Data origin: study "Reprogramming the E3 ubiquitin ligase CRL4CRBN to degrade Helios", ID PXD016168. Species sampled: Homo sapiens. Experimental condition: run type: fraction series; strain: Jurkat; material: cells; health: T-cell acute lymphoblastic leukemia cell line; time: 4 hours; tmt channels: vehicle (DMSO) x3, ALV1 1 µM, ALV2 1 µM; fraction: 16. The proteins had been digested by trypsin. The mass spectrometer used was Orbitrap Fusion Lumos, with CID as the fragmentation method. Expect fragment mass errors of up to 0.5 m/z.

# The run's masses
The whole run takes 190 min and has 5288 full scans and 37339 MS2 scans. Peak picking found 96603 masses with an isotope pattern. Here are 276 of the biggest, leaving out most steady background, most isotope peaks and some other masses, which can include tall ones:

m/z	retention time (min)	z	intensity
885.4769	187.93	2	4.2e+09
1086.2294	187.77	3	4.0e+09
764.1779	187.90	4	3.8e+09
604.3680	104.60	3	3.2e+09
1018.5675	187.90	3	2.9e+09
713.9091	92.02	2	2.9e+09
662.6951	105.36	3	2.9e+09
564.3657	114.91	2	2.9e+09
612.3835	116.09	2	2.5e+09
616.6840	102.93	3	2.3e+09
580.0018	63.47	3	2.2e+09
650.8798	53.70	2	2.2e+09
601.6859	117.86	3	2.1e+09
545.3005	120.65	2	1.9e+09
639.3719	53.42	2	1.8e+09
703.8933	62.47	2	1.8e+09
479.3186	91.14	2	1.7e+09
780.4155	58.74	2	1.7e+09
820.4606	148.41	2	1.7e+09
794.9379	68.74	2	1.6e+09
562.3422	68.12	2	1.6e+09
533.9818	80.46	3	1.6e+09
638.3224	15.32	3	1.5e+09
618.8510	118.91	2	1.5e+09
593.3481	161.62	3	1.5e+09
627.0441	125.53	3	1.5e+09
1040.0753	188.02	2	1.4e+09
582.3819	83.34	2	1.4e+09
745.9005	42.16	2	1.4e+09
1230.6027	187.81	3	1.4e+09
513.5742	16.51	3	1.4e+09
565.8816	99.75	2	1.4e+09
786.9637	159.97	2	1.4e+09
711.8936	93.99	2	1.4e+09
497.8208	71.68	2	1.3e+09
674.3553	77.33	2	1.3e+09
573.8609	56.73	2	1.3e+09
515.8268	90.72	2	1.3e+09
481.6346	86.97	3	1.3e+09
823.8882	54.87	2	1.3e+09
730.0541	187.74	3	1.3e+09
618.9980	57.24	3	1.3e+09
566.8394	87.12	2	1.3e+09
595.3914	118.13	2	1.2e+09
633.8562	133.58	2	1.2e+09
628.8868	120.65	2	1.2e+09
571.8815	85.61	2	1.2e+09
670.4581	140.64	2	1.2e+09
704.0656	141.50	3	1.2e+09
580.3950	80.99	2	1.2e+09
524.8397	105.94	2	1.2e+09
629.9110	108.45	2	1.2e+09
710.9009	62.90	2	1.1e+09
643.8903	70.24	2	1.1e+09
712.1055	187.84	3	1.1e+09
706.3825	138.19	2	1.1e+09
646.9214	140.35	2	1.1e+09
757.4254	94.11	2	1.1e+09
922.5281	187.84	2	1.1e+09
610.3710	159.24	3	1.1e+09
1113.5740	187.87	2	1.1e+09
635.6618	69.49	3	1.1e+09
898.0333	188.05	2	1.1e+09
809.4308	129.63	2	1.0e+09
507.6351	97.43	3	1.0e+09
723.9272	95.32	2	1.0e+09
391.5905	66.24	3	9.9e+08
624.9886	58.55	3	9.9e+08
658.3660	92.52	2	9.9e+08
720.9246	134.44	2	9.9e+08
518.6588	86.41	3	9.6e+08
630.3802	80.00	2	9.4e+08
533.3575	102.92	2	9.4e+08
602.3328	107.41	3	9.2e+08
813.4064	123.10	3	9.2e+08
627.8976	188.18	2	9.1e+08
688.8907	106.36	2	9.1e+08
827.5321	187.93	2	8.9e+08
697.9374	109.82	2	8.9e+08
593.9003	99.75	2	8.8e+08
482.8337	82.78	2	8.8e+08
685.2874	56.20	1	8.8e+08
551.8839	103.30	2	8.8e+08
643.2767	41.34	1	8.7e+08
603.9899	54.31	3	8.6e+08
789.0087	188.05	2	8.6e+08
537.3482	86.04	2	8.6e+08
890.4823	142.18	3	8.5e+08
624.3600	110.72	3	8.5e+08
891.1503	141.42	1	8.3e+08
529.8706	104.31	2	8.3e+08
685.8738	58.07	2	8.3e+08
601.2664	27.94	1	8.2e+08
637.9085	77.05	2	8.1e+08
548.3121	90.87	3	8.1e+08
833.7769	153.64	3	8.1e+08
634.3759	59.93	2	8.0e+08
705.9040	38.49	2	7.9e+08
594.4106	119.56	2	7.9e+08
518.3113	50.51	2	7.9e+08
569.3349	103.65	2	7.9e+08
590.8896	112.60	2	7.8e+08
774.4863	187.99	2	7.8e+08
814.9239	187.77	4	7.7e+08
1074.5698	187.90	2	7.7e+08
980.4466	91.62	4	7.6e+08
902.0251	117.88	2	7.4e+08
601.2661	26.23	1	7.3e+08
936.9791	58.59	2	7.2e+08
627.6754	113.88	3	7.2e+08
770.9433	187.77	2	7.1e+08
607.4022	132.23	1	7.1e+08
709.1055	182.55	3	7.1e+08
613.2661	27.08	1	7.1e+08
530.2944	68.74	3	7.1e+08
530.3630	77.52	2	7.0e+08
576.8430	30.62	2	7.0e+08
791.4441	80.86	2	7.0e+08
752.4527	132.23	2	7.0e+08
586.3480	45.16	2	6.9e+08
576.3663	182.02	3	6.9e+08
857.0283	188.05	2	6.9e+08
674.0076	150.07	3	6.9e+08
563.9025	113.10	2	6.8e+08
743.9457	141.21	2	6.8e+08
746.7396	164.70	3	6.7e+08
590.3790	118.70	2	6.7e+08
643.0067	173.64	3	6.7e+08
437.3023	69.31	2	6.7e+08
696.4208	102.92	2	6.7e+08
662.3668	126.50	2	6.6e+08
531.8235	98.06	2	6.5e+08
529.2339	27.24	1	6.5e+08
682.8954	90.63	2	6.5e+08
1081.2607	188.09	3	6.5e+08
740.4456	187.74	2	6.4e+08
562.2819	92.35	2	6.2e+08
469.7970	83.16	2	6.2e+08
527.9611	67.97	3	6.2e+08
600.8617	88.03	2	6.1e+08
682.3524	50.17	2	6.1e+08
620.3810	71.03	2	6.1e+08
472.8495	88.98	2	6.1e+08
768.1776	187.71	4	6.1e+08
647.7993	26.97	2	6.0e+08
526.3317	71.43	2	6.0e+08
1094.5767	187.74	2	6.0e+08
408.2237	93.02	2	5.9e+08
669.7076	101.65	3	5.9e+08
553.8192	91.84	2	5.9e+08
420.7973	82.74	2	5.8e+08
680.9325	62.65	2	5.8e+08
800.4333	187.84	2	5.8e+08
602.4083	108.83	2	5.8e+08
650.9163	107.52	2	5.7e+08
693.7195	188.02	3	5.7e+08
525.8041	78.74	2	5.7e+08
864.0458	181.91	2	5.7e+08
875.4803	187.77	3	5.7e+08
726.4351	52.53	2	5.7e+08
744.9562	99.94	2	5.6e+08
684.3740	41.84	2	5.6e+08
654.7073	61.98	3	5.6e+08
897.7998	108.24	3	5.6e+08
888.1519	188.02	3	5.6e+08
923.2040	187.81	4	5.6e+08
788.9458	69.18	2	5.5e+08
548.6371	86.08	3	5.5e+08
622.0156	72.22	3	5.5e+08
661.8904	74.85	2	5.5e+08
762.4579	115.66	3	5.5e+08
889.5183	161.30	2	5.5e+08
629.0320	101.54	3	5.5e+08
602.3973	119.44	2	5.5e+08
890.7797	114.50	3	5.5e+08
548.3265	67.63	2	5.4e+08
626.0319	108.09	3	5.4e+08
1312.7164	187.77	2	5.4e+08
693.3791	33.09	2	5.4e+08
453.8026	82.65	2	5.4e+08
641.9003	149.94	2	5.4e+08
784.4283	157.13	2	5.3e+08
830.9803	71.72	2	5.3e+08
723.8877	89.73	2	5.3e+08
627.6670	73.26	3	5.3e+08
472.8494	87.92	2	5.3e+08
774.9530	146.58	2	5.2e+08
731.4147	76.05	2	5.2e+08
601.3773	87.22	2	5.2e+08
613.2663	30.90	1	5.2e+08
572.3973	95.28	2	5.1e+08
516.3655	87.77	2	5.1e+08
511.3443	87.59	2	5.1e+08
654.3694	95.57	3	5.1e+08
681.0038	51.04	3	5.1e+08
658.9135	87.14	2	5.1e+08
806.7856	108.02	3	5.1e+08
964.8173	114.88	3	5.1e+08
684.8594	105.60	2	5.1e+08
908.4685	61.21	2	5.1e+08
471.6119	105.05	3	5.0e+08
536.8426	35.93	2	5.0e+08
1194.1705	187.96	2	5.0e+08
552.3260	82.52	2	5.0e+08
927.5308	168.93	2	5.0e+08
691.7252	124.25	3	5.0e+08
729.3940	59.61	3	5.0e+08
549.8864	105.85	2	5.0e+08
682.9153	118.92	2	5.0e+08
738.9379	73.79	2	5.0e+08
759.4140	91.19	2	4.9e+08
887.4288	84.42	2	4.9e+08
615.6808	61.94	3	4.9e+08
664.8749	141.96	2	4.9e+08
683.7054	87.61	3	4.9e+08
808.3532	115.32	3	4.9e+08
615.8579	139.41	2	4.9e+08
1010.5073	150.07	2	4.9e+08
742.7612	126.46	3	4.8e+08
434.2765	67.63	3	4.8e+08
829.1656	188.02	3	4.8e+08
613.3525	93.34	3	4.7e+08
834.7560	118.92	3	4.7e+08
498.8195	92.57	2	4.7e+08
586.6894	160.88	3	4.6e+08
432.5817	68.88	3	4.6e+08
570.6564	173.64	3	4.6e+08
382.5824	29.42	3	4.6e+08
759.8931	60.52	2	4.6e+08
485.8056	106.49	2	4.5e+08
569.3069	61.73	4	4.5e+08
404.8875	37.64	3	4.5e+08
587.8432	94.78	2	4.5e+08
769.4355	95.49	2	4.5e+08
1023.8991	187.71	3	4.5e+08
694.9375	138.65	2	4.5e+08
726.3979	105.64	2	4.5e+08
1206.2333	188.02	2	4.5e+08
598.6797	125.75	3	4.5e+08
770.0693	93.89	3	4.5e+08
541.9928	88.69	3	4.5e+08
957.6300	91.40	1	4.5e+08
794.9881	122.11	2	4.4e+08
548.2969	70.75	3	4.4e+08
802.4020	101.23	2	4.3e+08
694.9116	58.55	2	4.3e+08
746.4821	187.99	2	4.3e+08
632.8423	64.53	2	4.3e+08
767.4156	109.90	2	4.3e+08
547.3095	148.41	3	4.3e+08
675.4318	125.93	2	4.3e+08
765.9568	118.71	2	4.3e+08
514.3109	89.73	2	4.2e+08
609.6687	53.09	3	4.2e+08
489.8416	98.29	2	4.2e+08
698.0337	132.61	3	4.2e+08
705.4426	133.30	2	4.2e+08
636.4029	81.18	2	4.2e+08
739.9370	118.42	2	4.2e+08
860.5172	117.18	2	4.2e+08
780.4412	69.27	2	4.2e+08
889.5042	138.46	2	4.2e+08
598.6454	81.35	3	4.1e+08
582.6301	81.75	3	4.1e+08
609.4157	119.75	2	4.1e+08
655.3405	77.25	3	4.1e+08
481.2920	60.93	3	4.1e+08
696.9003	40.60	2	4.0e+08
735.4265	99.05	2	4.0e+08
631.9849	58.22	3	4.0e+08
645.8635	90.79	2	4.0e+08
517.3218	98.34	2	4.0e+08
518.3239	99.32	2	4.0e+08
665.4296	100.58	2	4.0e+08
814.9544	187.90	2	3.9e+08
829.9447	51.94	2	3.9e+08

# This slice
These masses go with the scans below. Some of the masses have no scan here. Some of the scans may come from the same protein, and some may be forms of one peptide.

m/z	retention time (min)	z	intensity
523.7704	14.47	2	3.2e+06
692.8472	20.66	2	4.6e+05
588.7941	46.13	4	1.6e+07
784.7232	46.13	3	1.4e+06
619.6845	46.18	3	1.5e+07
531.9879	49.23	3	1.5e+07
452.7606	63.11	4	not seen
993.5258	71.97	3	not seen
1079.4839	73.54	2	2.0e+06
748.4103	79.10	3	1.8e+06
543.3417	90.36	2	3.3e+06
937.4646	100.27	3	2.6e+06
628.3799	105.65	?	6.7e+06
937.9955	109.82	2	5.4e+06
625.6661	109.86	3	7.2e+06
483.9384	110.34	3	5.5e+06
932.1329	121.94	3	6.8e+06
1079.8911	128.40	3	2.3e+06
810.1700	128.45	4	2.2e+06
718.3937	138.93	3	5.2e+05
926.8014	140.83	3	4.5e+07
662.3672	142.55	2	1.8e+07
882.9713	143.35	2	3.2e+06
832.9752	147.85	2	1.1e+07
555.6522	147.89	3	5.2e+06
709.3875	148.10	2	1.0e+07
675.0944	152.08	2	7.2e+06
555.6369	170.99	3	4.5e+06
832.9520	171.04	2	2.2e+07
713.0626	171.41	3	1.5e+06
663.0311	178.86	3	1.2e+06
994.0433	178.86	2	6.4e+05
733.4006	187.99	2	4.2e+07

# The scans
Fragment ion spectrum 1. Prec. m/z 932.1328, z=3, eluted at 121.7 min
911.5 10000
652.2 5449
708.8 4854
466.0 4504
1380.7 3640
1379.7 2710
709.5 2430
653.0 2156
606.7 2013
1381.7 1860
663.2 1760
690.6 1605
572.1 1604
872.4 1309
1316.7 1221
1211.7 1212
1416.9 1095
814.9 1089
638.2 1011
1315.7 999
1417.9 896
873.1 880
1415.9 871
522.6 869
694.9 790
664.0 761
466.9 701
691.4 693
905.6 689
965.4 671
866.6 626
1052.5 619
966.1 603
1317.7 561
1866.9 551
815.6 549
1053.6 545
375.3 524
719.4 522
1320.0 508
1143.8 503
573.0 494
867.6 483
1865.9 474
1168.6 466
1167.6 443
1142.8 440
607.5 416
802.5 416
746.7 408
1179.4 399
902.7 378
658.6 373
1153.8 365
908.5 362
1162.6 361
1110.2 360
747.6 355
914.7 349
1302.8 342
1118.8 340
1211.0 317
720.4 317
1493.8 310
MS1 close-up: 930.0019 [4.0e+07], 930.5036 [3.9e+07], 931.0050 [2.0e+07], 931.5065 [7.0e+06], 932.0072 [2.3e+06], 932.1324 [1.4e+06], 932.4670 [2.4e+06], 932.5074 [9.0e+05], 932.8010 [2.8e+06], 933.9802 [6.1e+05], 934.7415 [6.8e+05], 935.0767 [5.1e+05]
Best candidate: [TMT6plex]-MK[TMT6plex]PDIVC[Carbamidomethyl]IPDDADM[Oxidation]GTADSLR (confidence 99%)
Annotation: 652.2 [b(7)^2] | 708.8 [b(8)^2] | 466.0 [b(4)^2] | 1379.7 [y(13)] | 690.6 [y(13)^2 or a(2)] | 572.1 [b(6)^2] | 872.4 [b(11)^2] | 814.9 [b(10)^2] | 1415.9 [b(8)] | 522.6 [b(5)^2] | 1052.5 [y(10)] | 815.6 [b(3)] | 375.3 [y(3)] | 719.4 [y(7)] | 1167.6 [y(11)] | 1142.8 [b(6)] | 1302.8 [b(7)] | 720.4 [y(7) 13C]

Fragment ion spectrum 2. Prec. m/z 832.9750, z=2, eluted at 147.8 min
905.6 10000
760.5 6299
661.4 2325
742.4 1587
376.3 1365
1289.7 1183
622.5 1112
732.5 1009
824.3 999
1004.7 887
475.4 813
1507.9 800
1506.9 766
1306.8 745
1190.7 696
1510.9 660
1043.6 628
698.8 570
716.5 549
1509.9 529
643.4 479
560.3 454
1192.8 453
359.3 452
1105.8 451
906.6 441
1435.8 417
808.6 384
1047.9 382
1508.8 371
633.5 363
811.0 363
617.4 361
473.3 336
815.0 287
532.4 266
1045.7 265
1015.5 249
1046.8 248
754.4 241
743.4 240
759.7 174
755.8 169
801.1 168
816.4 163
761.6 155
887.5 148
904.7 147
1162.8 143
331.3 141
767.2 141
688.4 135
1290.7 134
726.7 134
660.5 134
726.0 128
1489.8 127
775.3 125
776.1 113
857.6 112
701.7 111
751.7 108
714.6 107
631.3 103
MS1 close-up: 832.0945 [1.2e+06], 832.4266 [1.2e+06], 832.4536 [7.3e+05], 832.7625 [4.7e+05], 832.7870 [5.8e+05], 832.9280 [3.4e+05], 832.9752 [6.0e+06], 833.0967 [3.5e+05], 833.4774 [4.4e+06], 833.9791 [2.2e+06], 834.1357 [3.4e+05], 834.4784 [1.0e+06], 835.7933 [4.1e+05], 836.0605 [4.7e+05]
Best candidate: [TMT6plex]-ENSTVPWFVK[TMT6plex] (confidence 99%)
Annotation: 905.6 [y(5)] | 760.5 [b(5)] | 661.4 [b(4)] | 742.4 [b(5)-18] | 376.3 [y(1)] | 1289.7 [b(9)] | 622.5 [y(3)] | 732.5 [a(5)] | 824.3 [precursor-18^2] | 1004.7 [y(6)] | 475.4 [y(2)] | 1306.8 [y(9)] | 1190.7 [b(8)] | 1043.6 [b(7)] | 643.4 [b(4)-18] | 560.3 [b(3)] | 1192.8 [y(8)] | 1105.8 [y(7)] | 906.6 [y(5) 13C] | 808.6 [y(4)] | 633.5 [a(4)] | 473.3 [b(2)] | 532.4 [a(3)] | 1015.5 [a(7)] | 761.6 [b(5) 13C] | 331.3 [a(1)] | 1290.7 [b(9) 13C]

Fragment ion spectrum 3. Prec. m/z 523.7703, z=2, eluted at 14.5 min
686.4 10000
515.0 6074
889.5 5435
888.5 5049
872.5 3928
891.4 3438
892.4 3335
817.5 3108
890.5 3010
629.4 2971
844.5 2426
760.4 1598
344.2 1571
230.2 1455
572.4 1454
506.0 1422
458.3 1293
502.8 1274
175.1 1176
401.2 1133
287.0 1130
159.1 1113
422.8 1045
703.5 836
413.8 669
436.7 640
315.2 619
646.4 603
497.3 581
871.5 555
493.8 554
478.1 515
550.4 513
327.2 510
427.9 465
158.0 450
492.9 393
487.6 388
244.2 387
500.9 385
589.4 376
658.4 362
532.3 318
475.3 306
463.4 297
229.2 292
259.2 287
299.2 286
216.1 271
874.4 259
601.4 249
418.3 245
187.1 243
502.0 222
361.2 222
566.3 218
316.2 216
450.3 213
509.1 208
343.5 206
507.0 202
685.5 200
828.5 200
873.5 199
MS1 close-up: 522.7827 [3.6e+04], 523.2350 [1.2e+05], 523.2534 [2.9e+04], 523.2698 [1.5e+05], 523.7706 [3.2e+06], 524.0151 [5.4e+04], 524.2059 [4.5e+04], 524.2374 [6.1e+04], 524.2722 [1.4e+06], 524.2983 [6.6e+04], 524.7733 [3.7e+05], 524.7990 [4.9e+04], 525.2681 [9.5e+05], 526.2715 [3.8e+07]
Best candidate: [TMT6plex]-GGGGGGGGWR (confidence 99%)
Annotation: 686.4 [b(8)] | 515.0 [precursor-18^2] | 872.5 [b(9)] | 629.4 [b(7)] | 844.5 [a(9)] | 760.4 [y(9)] | 344.2 [b(2)] | 572.4 [b(6)] | 458.3 [b(4)] | 175.1 [y(1)] | 401.2 [b(3)] | 159.1 [W immonium] | 703.5 [y(8)] | 646.4 [y(7)] | 497.3 [b(5)-18] | 158.0 [y(1)-17] | 589.4 [y(6)] | 658.4 [a(8)] | 532.3 [y(5)] | 475.3 [y(4)] | 259.2 [a(1)] | 601.4 [a(7)] | 418.3 [y(3)] | 361.2 [y(2)] | 873.5 [b(9) 13C]

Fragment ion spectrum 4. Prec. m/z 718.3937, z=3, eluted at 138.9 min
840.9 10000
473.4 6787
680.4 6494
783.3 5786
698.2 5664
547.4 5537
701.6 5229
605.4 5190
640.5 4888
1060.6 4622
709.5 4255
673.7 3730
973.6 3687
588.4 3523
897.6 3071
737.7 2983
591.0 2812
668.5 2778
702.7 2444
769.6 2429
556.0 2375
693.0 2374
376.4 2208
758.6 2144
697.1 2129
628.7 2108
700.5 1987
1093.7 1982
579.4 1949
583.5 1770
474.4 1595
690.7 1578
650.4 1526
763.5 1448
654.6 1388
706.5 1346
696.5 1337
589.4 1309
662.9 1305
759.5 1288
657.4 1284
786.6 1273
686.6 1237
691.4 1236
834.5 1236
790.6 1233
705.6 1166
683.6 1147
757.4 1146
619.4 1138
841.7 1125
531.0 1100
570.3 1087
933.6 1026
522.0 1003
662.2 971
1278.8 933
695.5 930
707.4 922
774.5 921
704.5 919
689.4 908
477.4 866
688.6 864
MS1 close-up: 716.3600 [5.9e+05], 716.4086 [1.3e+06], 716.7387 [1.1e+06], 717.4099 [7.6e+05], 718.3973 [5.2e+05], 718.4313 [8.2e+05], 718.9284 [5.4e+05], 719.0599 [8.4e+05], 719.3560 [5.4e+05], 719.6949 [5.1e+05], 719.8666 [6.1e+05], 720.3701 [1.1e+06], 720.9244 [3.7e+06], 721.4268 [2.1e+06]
Best candidate: [TMT6plex]-AM[Oxidation]TMPPVSPVGAEGPVVLR (confidence 60%); alternatively [TMT6plex]-AMTM[Oxidation]PPVSPVGAEGPVVLR (confidence 40%)
Localization is not certain.
Annotation, assuming the first: 680.4 [b(4)] | 547.4 [y(11)^2] | 640.5 [y(6)] | 1060.6 [b(8)] | 973.6 [b(7)] | 897.6 [y(9)] | 737.7 [y(15)^2] | 591.0 [y(12)^2] | 769.6 [y(7)] | 693.0 [b(12)^2] | 1093.7 [y(11)] | 579.4 [b(9)^2] | 583.5 [y(5)] | 657.4 [b(11)^2] | 834.5 [b(15)^2] | 757.4 [b(13)^2] | 570.3 [b(9)-18^2] | 933.6 [b(17)^2]

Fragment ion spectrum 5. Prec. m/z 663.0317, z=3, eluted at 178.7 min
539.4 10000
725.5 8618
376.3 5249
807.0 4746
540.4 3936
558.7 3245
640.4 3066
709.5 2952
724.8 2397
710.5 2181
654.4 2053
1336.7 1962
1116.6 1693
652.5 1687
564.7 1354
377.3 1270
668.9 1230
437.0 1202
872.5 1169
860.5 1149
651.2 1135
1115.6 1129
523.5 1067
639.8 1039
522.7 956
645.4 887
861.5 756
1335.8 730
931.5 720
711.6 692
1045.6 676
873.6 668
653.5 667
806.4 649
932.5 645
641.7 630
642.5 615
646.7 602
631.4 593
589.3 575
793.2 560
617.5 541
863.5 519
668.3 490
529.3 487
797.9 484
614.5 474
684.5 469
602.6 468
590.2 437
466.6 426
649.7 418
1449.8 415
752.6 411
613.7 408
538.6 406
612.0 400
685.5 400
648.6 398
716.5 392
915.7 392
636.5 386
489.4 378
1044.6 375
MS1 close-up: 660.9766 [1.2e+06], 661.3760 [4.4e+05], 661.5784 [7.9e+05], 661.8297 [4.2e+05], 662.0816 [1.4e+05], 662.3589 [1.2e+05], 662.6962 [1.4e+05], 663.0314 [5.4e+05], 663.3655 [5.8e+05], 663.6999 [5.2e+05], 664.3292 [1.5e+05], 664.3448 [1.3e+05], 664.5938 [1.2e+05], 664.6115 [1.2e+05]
Best candidate: LMNETTAVALAYGIYK[TMT6plex] (confidence 99%)
Annotation: 539.4 [y(2)] | 376.3 [y(1)] | 540.4 [y(2) 13C] | 558.7 [b(11)^2] | 709.5 [y(4)] | 724.8 [b(14)^2] | 652.5 [y(3)] | 564.7 [y(8)^2] | 377.3 [y(1) 13C] | 437.0 [y(5)^2] | 872.5 [y(5)] | 860.5 [b(8)] | 1115.6 [b(11)] | 639.8 [b(12)^2] | 522.7 [b(10)^2] | 861.5 [b(8) 13C] | 1335.8 [b(13)] | 931.5 [b(9)] | 873.6 [y(5) 13C] | 653.5 [y(3) 13C] | 589.3 [b(5)] | 668.3 [b(13)^2] | 649.7 [y(10)^2] | 1044.6 [b(10)]

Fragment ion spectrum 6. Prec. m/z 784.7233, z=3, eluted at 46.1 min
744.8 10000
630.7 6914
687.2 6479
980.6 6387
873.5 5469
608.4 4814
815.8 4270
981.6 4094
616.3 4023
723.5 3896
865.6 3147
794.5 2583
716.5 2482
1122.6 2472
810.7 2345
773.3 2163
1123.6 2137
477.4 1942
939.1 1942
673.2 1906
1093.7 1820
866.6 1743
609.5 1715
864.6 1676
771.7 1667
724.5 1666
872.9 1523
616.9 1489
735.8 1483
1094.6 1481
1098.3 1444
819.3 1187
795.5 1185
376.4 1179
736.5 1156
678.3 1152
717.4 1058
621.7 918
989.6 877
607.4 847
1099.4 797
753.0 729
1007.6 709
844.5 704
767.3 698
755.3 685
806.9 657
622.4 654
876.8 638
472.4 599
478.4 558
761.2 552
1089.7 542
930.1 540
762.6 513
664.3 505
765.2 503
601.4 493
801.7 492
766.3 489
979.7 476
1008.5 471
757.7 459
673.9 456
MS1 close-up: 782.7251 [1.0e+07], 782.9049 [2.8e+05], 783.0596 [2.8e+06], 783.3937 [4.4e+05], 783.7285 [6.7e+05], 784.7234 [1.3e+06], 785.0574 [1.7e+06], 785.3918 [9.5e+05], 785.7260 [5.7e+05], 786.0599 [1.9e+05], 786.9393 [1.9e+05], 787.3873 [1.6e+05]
Best candidate: NK[TMT6plex]EDQYDHLDAADMTK[TMT6plex] (confidence 99%)
Annotation: 744.8 [b(10)^2] | 630.7 [b(8)^2] | 687.2 [b(9)^2] | 980.6 [y(7)] | 608.4 [y(3)] | 815.8 [b(12)^2] | 981.6 [y(7) 13C] | 616.3 [y(9)^2] | 723.5 [y(4)] | 865.6 [y(6)] | 794.5 [y(5)] | 716.5 [b(4)] | 1122.6 [b(7)] | 1123.6 [b(7) 13C] | 477.4 [y(2)] | 1093.7 [y(8)] | 866.6 [y(6) 13C] | 609.5 [y(3) 13C] | 724.5 [y(4) 13C] | 872.9 [b(13)^2] | 1094.6 [y(8) 13C] | 819.3 [y(12)^2] | 795.5 [y(5) 13C] | 376.4 [y(1)] | 717.4 [b(4) 13C] | 1007.6 [b(6)] | 844.5 [b(5)] | 876.8 [y(13)^2] | 472.4 [b(2)] | 478.4 [y(2) 13C] | 601.4 [b(3)] | 1008.5 [b(6) 13C]

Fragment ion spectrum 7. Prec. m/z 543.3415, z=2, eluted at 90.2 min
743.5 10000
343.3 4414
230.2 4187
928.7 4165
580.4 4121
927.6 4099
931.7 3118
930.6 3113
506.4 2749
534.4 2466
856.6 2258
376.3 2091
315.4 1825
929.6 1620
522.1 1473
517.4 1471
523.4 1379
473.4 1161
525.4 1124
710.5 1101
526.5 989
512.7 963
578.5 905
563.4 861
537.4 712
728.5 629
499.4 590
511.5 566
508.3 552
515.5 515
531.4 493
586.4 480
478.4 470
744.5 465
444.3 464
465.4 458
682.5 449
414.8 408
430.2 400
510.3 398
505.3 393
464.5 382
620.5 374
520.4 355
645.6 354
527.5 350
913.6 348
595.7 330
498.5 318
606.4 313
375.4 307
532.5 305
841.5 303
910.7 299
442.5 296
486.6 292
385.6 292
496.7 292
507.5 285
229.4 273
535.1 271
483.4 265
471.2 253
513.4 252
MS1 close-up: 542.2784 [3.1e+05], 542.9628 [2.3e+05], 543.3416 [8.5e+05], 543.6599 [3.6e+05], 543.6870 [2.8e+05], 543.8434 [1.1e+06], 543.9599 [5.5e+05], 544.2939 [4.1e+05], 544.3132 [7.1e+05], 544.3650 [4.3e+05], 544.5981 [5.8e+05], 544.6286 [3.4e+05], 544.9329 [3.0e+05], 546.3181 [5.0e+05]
Best candidate: no peptide assigned

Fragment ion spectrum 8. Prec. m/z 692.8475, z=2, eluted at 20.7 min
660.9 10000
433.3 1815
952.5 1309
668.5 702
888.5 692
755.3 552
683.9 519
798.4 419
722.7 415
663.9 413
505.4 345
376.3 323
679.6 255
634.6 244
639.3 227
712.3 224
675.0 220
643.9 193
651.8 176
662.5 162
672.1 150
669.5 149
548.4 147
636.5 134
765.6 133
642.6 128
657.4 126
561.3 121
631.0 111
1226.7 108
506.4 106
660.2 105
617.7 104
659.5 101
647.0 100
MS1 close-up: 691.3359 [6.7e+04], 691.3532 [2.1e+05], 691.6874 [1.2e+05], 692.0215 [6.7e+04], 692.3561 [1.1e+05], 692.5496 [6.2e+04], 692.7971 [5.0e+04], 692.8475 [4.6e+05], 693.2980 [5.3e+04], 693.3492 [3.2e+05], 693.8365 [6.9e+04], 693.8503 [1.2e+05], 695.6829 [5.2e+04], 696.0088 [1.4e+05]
Best candidate: no peptide assigned

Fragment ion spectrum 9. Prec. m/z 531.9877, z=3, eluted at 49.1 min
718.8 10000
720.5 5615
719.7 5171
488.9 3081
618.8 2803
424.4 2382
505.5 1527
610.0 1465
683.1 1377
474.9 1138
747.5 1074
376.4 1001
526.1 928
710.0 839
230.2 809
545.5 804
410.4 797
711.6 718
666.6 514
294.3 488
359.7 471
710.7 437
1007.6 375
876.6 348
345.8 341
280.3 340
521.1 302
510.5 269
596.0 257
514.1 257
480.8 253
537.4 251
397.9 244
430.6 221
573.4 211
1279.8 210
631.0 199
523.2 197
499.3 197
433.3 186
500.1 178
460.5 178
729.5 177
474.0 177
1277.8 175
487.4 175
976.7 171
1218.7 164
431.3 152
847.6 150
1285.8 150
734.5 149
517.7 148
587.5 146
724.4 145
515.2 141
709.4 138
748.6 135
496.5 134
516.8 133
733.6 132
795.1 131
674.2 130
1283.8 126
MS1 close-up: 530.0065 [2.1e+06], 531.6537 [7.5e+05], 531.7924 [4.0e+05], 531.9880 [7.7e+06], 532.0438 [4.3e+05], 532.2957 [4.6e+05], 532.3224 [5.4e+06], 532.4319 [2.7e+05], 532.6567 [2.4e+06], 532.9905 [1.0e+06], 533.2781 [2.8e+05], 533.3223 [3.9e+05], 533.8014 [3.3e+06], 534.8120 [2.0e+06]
Best candidate: [TMT6plex]-K[TMT6plex]MEELEK[TMT6plex] (confidence 99%)
Annotation: 488.9 [b(4)^2] | 424.4 [b(3)^2] | 505.5 [y(2)] | 610.0 [b(6)^2] | 747.5 [y(4)] | 376.4 [y(1)] | 526.1 [precursor-18^3] | 545.5 [b(5)^2] | 294.3 [b(1)^2] | 359.7 [b(2)^2] | 1007.6 [y(6)] | 876.6 [y(5)] | 976.7 [b(4)] | 1218.7 [b(6)] | 748.6 [y(4) 13C]

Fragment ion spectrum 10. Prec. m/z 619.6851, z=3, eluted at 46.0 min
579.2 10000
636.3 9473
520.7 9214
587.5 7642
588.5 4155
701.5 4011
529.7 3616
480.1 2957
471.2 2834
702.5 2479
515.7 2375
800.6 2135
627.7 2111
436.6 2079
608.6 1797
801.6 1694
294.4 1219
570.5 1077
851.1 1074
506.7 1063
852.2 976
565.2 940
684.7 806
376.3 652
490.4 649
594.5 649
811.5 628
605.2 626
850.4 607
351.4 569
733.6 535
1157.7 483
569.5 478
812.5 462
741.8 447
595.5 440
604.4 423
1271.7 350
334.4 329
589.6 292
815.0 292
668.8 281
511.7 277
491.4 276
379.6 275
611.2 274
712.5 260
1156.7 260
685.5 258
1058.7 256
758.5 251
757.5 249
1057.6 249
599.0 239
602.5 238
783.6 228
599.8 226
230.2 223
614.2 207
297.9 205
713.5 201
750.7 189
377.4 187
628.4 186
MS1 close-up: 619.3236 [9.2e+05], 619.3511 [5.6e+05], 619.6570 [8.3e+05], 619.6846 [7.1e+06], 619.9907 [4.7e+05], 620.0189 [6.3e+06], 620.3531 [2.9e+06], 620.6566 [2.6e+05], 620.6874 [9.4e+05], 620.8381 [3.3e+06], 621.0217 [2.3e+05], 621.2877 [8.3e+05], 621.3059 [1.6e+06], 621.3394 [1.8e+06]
Best candidate: [TMT6plex]-NIHYNSVVNPNK[TMT6plex] (confidence 99%)
Annotation: 579.2 [b(8)^2] | 520.7 [b(7)-18^2 or b(7)-17^2] | 587.5 [y(3)] | 701.5 [y(4)] | 529.7 [b(7)^2] | 480.1 [b(6)^2] | 471.2 [b(6)-18^2 or b(6)-17^2] | 800.6 [y(5)] | 436.6 [b(5)^2] | 294.4 [y(3)^2] | 570.5 [y(3)-17 or b(8)-17^2] | 684.7 [b(10)^2] | 376.3 [y(1)] | 490.4 [y(2)] | 594.5 [b(3)] | 351.4 [y(4)^2] | 569.5 [y(3)-18] | 491.4 [y(2) 13C] | 1156.7 [b(8)] | 1057.6 [b(7)] | 297.9 [b(3)^2] | 377.4 [y(1) 13C]

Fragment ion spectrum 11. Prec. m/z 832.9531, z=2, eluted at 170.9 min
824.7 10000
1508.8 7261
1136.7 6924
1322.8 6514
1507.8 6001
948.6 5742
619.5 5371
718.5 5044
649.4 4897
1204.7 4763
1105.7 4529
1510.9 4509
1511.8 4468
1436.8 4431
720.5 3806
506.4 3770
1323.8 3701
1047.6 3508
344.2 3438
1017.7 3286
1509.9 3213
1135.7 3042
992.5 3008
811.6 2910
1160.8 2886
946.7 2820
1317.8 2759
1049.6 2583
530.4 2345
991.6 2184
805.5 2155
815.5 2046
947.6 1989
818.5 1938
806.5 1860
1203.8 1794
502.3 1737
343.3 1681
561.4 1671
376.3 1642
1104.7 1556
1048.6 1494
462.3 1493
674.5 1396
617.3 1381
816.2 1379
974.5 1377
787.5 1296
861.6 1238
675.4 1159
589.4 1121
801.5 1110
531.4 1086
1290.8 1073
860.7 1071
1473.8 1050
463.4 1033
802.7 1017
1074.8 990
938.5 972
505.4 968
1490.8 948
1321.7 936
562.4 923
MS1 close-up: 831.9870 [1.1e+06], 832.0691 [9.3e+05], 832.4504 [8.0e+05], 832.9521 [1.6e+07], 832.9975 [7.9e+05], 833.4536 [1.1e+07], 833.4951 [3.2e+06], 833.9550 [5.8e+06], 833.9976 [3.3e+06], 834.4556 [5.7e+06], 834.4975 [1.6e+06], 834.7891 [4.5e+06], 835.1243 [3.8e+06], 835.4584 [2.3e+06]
Best candidate: [TMT6plex]-NWSTSWIVLSSR (confidence 99%)
Annotation: 718.5 [b(4)] | 344.2 [b(1)] | 1135.7 [y(10)] | 530.4 [b(2)] | 991.6 [b(6)] | 805.5 [b(5)] | 1203.8 [b(8)] | 502.3 [a(2)] | 561.4 [y(5)] | 1104.7 [b(7)] | 462.3 [y(4)] | 674.5 [y(6)] | 617.3 [b(3)] | 974.5 [b(6)-17] | 787.5 [b(5)-18] | 589.4 [a(3)] | 531.4 [b(2) 13C] | 860.7 [y(7)] | 1473.8 [b(11)-17] | 1490.8 [b(11)] | 1321.7 [y(11)]

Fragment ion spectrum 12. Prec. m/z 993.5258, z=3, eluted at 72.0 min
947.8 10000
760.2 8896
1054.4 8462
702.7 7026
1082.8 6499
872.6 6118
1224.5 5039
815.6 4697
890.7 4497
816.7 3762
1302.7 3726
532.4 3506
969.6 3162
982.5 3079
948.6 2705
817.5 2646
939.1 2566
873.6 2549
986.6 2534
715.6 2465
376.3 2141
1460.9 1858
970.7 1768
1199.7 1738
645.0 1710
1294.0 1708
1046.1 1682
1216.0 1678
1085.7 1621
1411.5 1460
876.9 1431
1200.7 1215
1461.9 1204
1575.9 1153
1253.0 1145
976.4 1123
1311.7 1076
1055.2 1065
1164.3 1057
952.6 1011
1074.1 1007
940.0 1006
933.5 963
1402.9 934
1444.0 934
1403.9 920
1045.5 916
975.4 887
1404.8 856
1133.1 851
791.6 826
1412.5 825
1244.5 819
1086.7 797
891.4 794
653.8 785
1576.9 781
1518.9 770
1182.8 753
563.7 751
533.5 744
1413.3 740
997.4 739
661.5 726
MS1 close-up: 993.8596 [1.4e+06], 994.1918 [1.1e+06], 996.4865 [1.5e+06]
Best candidate: [TMT6plex]-QK[TMT6plex]PAQNYDDNFNVNGPGEGVK[TMT6plex] (confidence 99%)
Annotation: 947.8 [b(12)^2] | 760.2 [b(9)^2] | 1054.4 [b(14)^2] | 702.7 [b(8)^2] | 1082.8 [b(15)^2] | 872.6 [y(7)] | 1224.5 [b(18)^2] | 815.6 [y(6)] | 890.7 [b(11)^2] | 532.4 [y(3)] | 969.6 [y(8)-17] | 873.6 [y(7) 13C] | 986.6 [y(8)] | 715.6 [b(2)] | 376.3 [y(1)] | 1460.9 [y(12)] | 970.7 [y(8)-17 13C] | 1199.7 [y(10)] | 645.0 [b(7)^2] | 1085.7 [y(9)] | 1200.7 [y(10) 13C] | 1461.9 [y(12) 13C] | 1575.9 [y(13)] | 1253.0 [b(19)^2] | 1086.7 [y(9) 13C] | 1576.9 [y(13) 13C] | 1518.9 [b(9)] | 1182.8 [y(10)-17] | 563.7 [b(6)^2] | 533.5 [y(3) 13C] | 997.4 [b(13)^2] | 661.5 [y(4)]

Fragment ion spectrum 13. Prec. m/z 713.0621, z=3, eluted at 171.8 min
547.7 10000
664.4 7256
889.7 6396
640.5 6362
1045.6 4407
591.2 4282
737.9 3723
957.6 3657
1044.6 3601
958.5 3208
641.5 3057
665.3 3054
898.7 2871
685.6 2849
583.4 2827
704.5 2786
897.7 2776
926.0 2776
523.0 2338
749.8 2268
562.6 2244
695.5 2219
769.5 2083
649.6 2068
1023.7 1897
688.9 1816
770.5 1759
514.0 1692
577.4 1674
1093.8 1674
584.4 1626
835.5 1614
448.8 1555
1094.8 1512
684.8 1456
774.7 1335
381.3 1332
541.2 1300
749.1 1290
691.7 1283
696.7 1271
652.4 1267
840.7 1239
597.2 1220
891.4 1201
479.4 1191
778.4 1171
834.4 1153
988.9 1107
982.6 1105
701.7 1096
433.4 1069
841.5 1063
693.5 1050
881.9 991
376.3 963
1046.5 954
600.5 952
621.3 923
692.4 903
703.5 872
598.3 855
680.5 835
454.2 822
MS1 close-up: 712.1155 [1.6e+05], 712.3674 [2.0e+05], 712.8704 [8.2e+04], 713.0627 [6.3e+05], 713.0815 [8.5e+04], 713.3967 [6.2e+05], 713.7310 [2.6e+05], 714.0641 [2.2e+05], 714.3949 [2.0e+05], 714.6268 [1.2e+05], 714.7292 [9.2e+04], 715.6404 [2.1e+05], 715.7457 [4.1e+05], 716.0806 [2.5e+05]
Best candidate: [TMT6plex]-AMTMPPVSPVGAEGPVVLR (confidence 99%)
Annotation: 547.7 [y(11)^2] | 664.4 [b(4)] | 640.5 [y(6)] | 591.2 [y(12)^2] | 737.9 [y(15)^2] | 957.6 [b(7)] | 1044.6 [b(8)] | 641.5 [y(6) 13C] | 665.3 [b(4) 13C] | 583.4 [y(5)] | 769.5 [y(7)] | 649.6 [b(11)^2] | 688.9 [y(14)^2] | 684.8 [b(12)^2] | 840.7 [y(8)]

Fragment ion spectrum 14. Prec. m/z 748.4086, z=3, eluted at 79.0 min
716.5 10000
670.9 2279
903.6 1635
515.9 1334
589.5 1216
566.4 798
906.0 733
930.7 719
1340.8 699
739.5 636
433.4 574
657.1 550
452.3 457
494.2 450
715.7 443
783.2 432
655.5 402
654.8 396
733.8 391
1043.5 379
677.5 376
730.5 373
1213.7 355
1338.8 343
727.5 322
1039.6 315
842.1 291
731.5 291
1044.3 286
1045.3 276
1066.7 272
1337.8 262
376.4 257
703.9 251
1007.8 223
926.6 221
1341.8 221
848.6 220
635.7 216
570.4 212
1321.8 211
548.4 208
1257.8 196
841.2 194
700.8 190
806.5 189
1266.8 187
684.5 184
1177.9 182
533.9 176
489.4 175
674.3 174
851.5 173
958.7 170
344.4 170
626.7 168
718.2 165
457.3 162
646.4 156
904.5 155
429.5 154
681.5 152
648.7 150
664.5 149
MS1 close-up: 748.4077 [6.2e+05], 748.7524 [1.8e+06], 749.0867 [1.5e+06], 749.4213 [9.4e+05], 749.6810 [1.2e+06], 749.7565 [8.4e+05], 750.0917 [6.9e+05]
Best candidate: [TMT6plex]-DDSK[TMT6plex]SSVYLQM[Oxidation]NILR (confidence 40%)
Annotation: 903.6 [y(7)] | 589.5 [b(7)^2] | 1340.8 [b(8)] | 452.3 [y(7)^2] | 727.5 [b(9)^2] | 1066.7 [y(8)] | 1341.8 [b(8) 13C]

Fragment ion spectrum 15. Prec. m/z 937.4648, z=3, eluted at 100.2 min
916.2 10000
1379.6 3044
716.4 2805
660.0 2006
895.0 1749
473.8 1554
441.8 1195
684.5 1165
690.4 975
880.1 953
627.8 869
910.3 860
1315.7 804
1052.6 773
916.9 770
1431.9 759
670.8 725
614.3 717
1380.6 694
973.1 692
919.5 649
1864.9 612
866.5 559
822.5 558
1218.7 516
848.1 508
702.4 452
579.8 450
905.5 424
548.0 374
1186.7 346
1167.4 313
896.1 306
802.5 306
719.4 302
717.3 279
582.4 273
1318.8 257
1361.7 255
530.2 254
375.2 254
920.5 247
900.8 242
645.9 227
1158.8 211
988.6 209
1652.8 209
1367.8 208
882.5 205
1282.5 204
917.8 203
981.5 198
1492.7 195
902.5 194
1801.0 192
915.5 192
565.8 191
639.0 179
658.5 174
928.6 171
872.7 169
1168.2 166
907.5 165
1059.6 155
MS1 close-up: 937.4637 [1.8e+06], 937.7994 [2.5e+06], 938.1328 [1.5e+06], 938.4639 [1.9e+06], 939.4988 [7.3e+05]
Compared with scan 1, this peptide measures about 16.00 Da heavier. The peaks in common include scan 1's y(3), y(7), y(10) and y(13). Moved by the same mass, divided by the ion's charge: scan 1's b(4)^2 to 473.8, b(6) to 1158.8, b(6)^2 to 579.8, b(7)^2 to 660.0, b(8) to 1431.9.
Best candidate: [TMT6plex]-M[Oxidation]K[TMT6plex]PDIVC[Carbamidomethyl]IPDDADM[Oxidation]GTADSLR (confidence 99%)
Annotation: 1379.6 [y(13)] | 716.4 [b(8)^2 or b(2)-18] | 660.0 [b(7)^2] | 473.8 [b(4)^2] | 690.4 [y(13)^2] | 880.1 [b(11)^2] | 1052.6 [y(10)] | 1431.9 [b(8)] | 1380.6 [y(13) 13C] | 973.1 [b(13)^2] | 1864.9 [y(17)] | 866.5 [y(8)] | 822.5 [b(10)^2] | 1218.7 [b(18)^2] | 702.4 [y(7)-17] | 579.8 [b(6)^2] | 719.4 [y(7)] | 1361.7 [y(13)-18] | 375.2 [y(3)] | 1158.8 [b(6)] | 1652.8 [y(15)] | 1282.5 [y(12)] | 981.5 [y(9)] | 1492.7 [y(14)]

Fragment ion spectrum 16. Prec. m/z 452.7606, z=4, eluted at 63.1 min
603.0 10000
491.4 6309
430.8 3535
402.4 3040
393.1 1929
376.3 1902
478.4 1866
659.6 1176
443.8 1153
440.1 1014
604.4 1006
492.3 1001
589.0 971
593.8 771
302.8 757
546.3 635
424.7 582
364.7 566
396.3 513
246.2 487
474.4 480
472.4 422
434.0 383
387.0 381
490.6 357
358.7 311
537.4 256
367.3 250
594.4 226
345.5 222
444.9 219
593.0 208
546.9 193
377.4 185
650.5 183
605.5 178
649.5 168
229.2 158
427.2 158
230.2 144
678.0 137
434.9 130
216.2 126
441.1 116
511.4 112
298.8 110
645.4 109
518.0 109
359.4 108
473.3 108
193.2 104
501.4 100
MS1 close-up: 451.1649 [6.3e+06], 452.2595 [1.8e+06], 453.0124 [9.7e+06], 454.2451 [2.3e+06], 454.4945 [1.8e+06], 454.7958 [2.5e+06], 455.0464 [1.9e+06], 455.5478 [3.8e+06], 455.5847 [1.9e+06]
Best candidate: [TMT6plex]-HSGLWHSGLIDK[TMT6plex] (confidence 99%)
Annotation: 603.0 [b(9)^2] | 491.4 [y(2)] | 402.4 [b(9)^3] | 376.3 [y(1)] | 478.4 [b(11)^3] | 659.6 [b(10)^2] | 440.1 [b(10)^3] | 604.4 [y(3)] | 492.3 [y(2) 13C] | 302.8 [y(3)^2] | 546.3 [b(8)^2] | 246.2 [y(2)^2] | 367.3 [b(1)] | 593.0 [y(8)^2] | 377.4 [y(1) 13C] | 605.5 [y(3) 13C]

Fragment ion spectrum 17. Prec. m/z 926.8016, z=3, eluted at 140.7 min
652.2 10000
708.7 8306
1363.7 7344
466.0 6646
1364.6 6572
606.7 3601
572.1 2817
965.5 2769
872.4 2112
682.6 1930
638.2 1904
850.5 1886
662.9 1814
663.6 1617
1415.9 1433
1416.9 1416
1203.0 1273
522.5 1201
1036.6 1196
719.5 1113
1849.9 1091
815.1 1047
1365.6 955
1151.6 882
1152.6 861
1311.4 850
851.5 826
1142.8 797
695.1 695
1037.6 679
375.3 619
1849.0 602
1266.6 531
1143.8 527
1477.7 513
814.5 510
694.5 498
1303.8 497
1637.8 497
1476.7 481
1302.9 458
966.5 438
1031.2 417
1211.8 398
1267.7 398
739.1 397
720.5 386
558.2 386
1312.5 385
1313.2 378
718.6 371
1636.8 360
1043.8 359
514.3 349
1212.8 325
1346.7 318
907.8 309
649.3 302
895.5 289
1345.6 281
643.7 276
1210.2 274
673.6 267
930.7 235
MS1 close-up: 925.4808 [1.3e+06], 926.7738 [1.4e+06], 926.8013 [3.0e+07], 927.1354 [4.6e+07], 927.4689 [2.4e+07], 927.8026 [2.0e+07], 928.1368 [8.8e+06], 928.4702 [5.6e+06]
Compared with scan 1, the neutral mass is about 15.99 Da lighter. Recurring here: scan 1's b(6)^2, b(7)^2, b(8), b(8)^2, b(10)^2, b(11)^2, y(3) and y(7). Moved by the same mass: scan 1's y(10) to 1036.6, y(11) to 1151.6, y(13) to 1363.7.
Best candidate: [TMT6plex]-MK[TMT6plex]PDIVC[Carbamidomethyl]IPDDADMGTADSLR (confidence 99%)
Annotation: 652.2 [b(7)^2] | 708.7 [b(8)^2] | 1363.7 [y(13)] | 466.0 [b(4)^2] | 1364.6 [y(13) 13C] | 572.1 [b(6)^2] | 965.5 [y(9)] | 872.4 [b(11)^2] | 682.6 [y(13)^2] | 850.5 [y(8)] | 1415.9 [b(8)] | 1416.9 [b(8) 13C] | 1203.0 [b(18)^2] | 522.5 [b(5)^2] | 1036.6 [y(10)] | 719.5 [y(7)] | 1151.6 [y(11)] | 851.5 [y(8) 13C] | 1142.8 [b(6)] | 1037.6 [y(10) 13C] | 375.3 [y(3)] | 1849.0 [y(17)] | 1266.6 [y(12)] | 1143.8 [b(6) 13C] | 1477.7 [y(14) 13C] | 814.5 [b(10)^2] | 1476.7 [y(14)] | 966.5 [y(9) 13C] | 1267.7 [y(12) 13C] | 739.1 [y(14)^2] | 720.5 [y(7) 13C] | 718.6 [b(2)] | 1636.8 [y(15)] | 1043.8 [b(5)] | 1346.7 [y(13)-17] | 907.8 [b(12)^2] | 1345.6 [y(13)-18] | 930.7 [b(4)]

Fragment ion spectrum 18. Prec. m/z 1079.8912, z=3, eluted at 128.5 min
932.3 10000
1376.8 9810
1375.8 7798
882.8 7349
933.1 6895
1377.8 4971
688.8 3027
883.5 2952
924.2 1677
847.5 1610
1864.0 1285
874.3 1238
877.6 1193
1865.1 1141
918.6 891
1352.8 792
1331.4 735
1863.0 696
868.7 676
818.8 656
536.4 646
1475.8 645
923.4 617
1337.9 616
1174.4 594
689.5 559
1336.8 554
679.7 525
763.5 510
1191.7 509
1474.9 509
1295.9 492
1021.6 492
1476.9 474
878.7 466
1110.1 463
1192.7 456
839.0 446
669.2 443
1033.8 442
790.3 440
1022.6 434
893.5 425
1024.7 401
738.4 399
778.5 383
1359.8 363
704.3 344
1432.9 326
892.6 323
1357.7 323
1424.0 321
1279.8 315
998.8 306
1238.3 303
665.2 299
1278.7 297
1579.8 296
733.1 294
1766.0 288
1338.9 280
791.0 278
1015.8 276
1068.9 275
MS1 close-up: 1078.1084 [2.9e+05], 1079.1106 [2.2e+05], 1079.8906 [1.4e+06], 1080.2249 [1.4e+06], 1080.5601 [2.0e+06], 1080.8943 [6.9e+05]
Best candidate: [TMT6plex]-GLQHLVSGAEDQNGGAVPSGLEENLC[Carbamidomethyl]K[TMT6plex] (confidence 99%)
Annotation: 932.3 [b(17)^2] | 1375.8 [y(10)] | 882.8 [b(16)^2] | 688.8 [y(10)^2] | 877.6 [b(6)] | 1863.0 [b(17)] | 818.8 [b(14)^2] | 536.4 [y(2)] | 1336.8 [b(11)] | 763.5 [y(4)] | 1191.7 [y(8)] | 1474.9 [y(11)] | 878.7 [b(6) 13C] | 1192.7 [y(8) 13C] | 778.5 [b(5)] | 892.6 [y(5)] | 1357.7 [y(10)-18] | 1238.3 [b(23)^2] | 1278.7 [y(9)] | 733.1 [b(12)^2]

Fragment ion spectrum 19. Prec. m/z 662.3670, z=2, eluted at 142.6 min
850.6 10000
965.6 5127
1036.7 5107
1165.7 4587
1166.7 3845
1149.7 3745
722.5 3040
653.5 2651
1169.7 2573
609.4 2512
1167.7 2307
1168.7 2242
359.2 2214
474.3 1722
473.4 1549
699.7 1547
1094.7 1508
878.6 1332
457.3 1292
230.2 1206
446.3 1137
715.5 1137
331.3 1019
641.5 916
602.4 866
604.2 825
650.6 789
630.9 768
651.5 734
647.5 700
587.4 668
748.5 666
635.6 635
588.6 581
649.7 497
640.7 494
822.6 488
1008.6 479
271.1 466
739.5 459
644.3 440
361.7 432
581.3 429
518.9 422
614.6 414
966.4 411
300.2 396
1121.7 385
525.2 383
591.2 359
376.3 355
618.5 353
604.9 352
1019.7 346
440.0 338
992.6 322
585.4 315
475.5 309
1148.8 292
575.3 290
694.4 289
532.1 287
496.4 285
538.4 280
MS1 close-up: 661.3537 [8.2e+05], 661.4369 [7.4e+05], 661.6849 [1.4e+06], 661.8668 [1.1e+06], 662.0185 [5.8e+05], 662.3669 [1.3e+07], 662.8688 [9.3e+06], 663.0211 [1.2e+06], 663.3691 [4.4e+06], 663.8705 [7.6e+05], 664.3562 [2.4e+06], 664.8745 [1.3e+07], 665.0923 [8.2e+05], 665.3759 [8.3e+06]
Best candidate: [TMT6plex]-ESYLQWLR (confidence 99%)
Annotation: 850.6 [b(5)] | 965.6 [y(7)] | 1036.7 [b(6)] | 1149.7 [b(7)] | 722.5 [b(4)] | 653.5 [precursor-18^2] | 609.4 [b(3)] | 359.2 [b(1)] | 474.3 [y(3)] | 878.6 [y(6)] | 457.3 [y(3)-17] | 446.3 [b(2)] | 715.5 [y(5)] | 331.3 [a(1)] | 602.4 [y(4)] | 822.6 [a(5)] | 1008.6 [a(6)] | 581.3 [a(3)] | 966.4 [y(7) 13C] | 1121.7 [a(7)] | 1019.7 [b(6)-17] | 585.4 [y(4)-17] | 475.5 [y(3) 13C] | 694.4 [a(4)]

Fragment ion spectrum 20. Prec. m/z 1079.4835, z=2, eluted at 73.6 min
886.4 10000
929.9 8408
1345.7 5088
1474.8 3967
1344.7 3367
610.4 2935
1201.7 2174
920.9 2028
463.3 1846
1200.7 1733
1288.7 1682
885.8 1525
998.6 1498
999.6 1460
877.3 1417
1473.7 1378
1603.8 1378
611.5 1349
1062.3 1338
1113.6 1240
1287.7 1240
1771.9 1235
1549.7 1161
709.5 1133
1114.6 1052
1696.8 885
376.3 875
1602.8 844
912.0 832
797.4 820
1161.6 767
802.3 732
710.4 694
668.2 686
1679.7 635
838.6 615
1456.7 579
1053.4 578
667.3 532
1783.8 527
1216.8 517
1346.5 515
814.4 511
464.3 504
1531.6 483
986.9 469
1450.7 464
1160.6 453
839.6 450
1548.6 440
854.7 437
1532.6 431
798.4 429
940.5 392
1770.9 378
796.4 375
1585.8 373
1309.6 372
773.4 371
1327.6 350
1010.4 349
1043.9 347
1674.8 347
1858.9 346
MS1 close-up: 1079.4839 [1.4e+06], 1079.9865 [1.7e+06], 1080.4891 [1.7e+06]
Best candidate: WNSPAEEGSSDC[Carbamidomethyl]EVFSK[TMT6plex] (confidence 99%)
Annotation: 929.9 [y(15)^2] | 1344.7 [y(10)] | 610.4 [y(3)] | 463.3 [y(2)] | 1200.7 [y(8)] | 998.6 [y(6)] | 1473.7 [y(11)] | 611.5 [y(3) 13C] | 1113.6 [y(7)] | 1287.7 [y(9)] | 709.5 [y(4)] | 1114.6 [y(7) 13C] | 376.3 [y(1)] | 1602.8 [y(12)] | 797.4 [b(7)-17] | 668.2 [b(6)-17] | 838.6 [y(5)] | 1456.7 [y(11)-17] | 667.3 [b(6)-18] | 814.4 [b(7)] | 464.3 [y(2) 13C] | 1531.6 [b(14)-17] | 1160.6 [b(11)] | 1548.6 [b(14)] | 1532.6 [b(14)-17 13C] | 798.4 [b(7)-17 13C] | 940.5 [b(9)-18] | 1770.9 [y(14)] | 796.4 [b(7)-18] | 1585.8 [y(12)-17] | 1327.6 [y(10)-17]

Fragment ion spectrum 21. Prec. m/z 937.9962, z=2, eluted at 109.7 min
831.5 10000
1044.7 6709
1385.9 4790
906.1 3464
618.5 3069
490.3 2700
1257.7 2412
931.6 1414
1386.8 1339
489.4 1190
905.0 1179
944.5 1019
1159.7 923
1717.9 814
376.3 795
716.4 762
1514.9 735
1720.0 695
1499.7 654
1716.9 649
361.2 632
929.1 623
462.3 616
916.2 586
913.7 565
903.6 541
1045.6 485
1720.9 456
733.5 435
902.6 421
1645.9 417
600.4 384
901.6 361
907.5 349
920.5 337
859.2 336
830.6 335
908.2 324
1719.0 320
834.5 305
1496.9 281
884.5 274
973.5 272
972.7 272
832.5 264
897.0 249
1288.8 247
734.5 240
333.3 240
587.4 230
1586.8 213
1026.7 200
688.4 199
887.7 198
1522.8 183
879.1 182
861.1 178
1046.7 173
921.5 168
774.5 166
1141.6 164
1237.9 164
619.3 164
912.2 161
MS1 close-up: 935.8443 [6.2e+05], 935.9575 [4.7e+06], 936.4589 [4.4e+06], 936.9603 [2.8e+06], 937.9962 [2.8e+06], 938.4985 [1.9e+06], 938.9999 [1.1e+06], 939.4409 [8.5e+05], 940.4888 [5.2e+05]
Best candidate: [TMT6plex]-MEPEDIPTDELK[TMT6plex] (confidence 99%)
Annotation: 831.5 [b(5)] | 1044.7 [y(7)] | 1385.9 [y(10)] | 618.5 [y(3)] | 490.3 [b(2)] | 1257.7 [b(9)] | 931.6 [y(6)] | 489.4 [y(2)] | 944.5 [b(6)] | 1159.7 [y(8)] | 376.3 [y(1)] | 716.4 [b(4)] | 1514.9 [y(11)] | 1499.7 [b(11)] | 361.2 [b(1)] | 929.1 [precursor-18^2] | 462.3 [a(2)] | 913.7 [y(6)-18] | 1045.6 [y(7) 13C] | 733.5 [y(4)] | 600.4 [y(3)-18] | 834.5 [y(5)] | 1496.9 [y(11)-18] | 832.5 [b(5) 13C] | 1288.8 [y(9)] | 734.5 [y(4) 13C] | 333.3 [a(1)] | 587.4 [b(3)] | 1026.7 [y(7)-18] | 688.4 [a(4)] | 619.3 [y(3) 13C]

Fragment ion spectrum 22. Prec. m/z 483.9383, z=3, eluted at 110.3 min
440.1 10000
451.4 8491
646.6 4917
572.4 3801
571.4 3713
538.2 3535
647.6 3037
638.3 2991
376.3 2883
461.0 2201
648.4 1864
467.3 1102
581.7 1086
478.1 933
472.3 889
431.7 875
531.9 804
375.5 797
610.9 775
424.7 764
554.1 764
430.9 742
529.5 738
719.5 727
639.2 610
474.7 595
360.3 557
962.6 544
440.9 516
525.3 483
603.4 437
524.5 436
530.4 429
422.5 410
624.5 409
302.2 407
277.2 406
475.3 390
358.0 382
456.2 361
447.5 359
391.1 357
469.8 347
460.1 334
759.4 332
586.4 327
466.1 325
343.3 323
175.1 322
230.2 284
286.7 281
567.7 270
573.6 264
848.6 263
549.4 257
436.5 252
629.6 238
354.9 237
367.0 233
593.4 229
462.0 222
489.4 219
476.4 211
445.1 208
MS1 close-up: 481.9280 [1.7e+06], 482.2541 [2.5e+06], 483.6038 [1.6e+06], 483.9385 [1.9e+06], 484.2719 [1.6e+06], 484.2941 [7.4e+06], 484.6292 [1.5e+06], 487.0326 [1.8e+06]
Best candidate: [TMT6plex]-NVQFQTQSLR (confidence 40%)
Annotation: 440.1 [y(7)^2] | 571.4 [b(3)] | 538.2 [b(7)^2] | 638.3 [b(9)^2] | 581.7 [b(8)^2] | 478.1 [precursor-18^3] | 431.7 [y(7)-17^2 or y(7)-18^2] | 175.1 [y(1)]

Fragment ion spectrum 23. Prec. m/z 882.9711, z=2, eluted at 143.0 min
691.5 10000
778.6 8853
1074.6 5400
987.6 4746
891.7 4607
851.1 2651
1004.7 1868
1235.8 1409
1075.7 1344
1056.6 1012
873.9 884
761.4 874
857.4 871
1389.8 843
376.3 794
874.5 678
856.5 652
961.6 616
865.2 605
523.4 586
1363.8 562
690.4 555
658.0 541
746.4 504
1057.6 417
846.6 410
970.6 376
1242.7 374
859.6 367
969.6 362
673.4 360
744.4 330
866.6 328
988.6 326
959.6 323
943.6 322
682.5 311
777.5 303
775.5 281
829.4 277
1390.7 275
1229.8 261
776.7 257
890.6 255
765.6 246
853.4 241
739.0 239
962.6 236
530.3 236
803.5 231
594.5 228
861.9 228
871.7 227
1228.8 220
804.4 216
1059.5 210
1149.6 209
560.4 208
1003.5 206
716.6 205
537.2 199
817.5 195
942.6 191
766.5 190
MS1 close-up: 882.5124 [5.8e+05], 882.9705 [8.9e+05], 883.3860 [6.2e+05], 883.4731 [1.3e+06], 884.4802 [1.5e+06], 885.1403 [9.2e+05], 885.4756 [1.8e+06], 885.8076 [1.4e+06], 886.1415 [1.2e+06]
Best candidate: GC[Carbamidomethyl]ALQC[Carbamidomethyl]AILSPAFK[TMT6plex] (confidence 99%)
Annotation: 691.5 [y(4)] | 778.6 [y(5)] | 1074.6 [b(10)] | 987.6 [b(9)] | 891.7 [y(6)] | 1004.7 [y(7)] | 1235.8 [y(9)] | 1075.7 [y(8)] | 1056.6 [b(10)-18] | 873.9 [precursor-18^2] | 761.4 [b(7)] | 857.4 [b(8)-17] | 1389.8 [b(13)] | 376.3 [y(1)] | 856.5 [b(8)-18] | 523.4 [y(2)] | 1363.8 [y(10)] | 690.4 [b(6)] | 970.6 [b(9)-17] | 1242.7 [b(12)] | 969.6 [b(9)-18] | 744.4 [b(7)-17] | 988.6 [b(9) 13C] | 959.6 [a(9)] | 682.5 [y(10)^2] | 1390.7 [b(13) 13C] | 739.0 [y(11)^2] | 530.3 [b(5)] | 594.5 [y(3)]

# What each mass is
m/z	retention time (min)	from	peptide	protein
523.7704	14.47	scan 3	[TMT6plex]-GGGGGGGGWR	TRA2B
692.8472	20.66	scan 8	unassigned	-
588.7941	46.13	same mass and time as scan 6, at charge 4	NK[TMT6plex]EDQYDHLDAADMTK[TMT6plex]	HSPA4
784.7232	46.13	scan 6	NK[TMT6plex]EDQYDHLDAADMTK[TMT6plex]	HSPA4
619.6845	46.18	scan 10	[TMT6plex]-NIHYNSVVNPNK[TMT6plex]	OTUD5
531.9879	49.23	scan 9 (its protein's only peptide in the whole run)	[TMT6plex]-K[TMT6plex]MEELEK[TMT6plex]	POLR3G (rests on one peptide)
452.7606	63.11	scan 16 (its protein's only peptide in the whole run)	[TMT6plex]-HSGLWHSGLIDK[TMT6plex]	TOR1B (rests on one peptide)
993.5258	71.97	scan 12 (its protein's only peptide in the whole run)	[TMT6plex]-QK[TMT6plex]PAQNYDDNFNVNGPGEGVK[TMT6plex]	DNAJC21 (rests on one peptide)
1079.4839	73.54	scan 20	WNSPAEEGSSDC[Carbamidomethyl]EVFSK[TMT6plex]	HSPA4
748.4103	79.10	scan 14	[TMT6plex]-DDSK[TMT6plex]SSVYLQM[Oxidation]NILR (only a guess)	-
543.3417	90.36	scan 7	unassigned	-
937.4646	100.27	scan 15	[TMT6plex]-M[Oxidation]K[TMT6plex]PDIVC[Carbamidomethyl]IPDDADM[Oxidation]GTADSLR	EIF2B3
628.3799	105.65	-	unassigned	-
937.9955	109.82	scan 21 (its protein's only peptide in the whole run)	[TMT6plex]-MEPEDIPTDELK[TMT6plex]	ZBTB1 (rests on one peptide)
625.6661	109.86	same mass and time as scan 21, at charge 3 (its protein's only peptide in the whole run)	[TMT6plex]-MEPEDIPTDELK[TMT6plex]	ZBTB1 (rests on one peptide)
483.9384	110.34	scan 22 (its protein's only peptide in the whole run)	[TMT6plex]-NVQFQTQSLR (only a guess)	MCTP1, if the peptide is right (rests on one peptide)
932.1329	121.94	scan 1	[TMT6plex]-MK[TMT6plex]PDIVC[Carbamidomethyl]IPDDADM[Oxidation]GTADSLR	EIF2B3
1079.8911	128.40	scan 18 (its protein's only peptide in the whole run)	[TMT6plex]-GLQHLVSGAEDQNGGAVPSGLEENLC[Carbamidomethyl]K[TMT6plex]	RFFL (rests on one peptide)
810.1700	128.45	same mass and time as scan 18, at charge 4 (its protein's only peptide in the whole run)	[TMT6plex]-GLQHLVSGAEDQNGGAVPSGLEENLC[Carbamidomethyl]K[TMT6plex]	RFFL (rests on one peptide)
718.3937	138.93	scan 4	[TMT6plex]-AM[Oxidation]TMPPVSPVGAEGPVVLR (site uncertain)	SPTBN2
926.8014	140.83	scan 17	[TMT6plex]-MK[TMT6plex]PDIVC[Carbamidomethyl]IPDDADMGTADSLR	EIF2B3
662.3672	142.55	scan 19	[TMT6plex]-ESYLQWLR	OTUD5
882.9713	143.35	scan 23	GC[Carbamidomethyl]ALQC[Carbamidomethyl]AILSPAFK[TMT6plex]	HSPA4 (or a close relative)
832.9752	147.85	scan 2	[TMT6plex]-ENSTVPWFVK[TMT6plex]	ARHGAP15
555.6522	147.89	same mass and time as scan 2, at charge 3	[TMT6plex]-ENSTVPWFVK[TMT6plex]	ARHGAP15
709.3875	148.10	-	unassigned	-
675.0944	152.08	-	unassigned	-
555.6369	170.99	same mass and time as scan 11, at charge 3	[TMT6plex]-NWSTSWIVLSSR	ARHGAP15
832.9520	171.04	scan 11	[TMT6plex]-NWSTSWIVLSSR	ARHGAP15
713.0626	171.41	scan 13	[TMT6plex]-AMTMPPVSPVGAEGPVVLR	SPTBN2
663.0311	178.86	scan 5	LMNETTAVALAYGIYK[TMT6plex]	HSPA4 (or a close relative)
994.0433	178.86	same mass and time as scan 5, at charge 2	LMNETTAVALAYGIYK[TMT6plex]	HSPA4 (or a close relative)
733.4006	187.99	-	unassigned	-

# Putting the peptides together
- Scans 2 and 11: 2 peptides of Rho GTPase-activating protein 15 (ARHGAP15, Q53QZ3). These scans cover residues 101-112 and 290-299 of its 475 residues.
- Scans 5, 6, 20 and 23: 4 peptides of Heat shock 70 kDa protein 4 (HSPA4, P34932). These scans cover residues 170-185, 375-388, 406-422 and 718-733 of its 840 residues. 2 of the peptides could also come from a close relative.
- Scans 10 and 19: 2 peptides of OTU domain-containing protein 5 (OTUD5, Q96G74). These scans cover residues 332-343 and 405-412 of its 571 residues.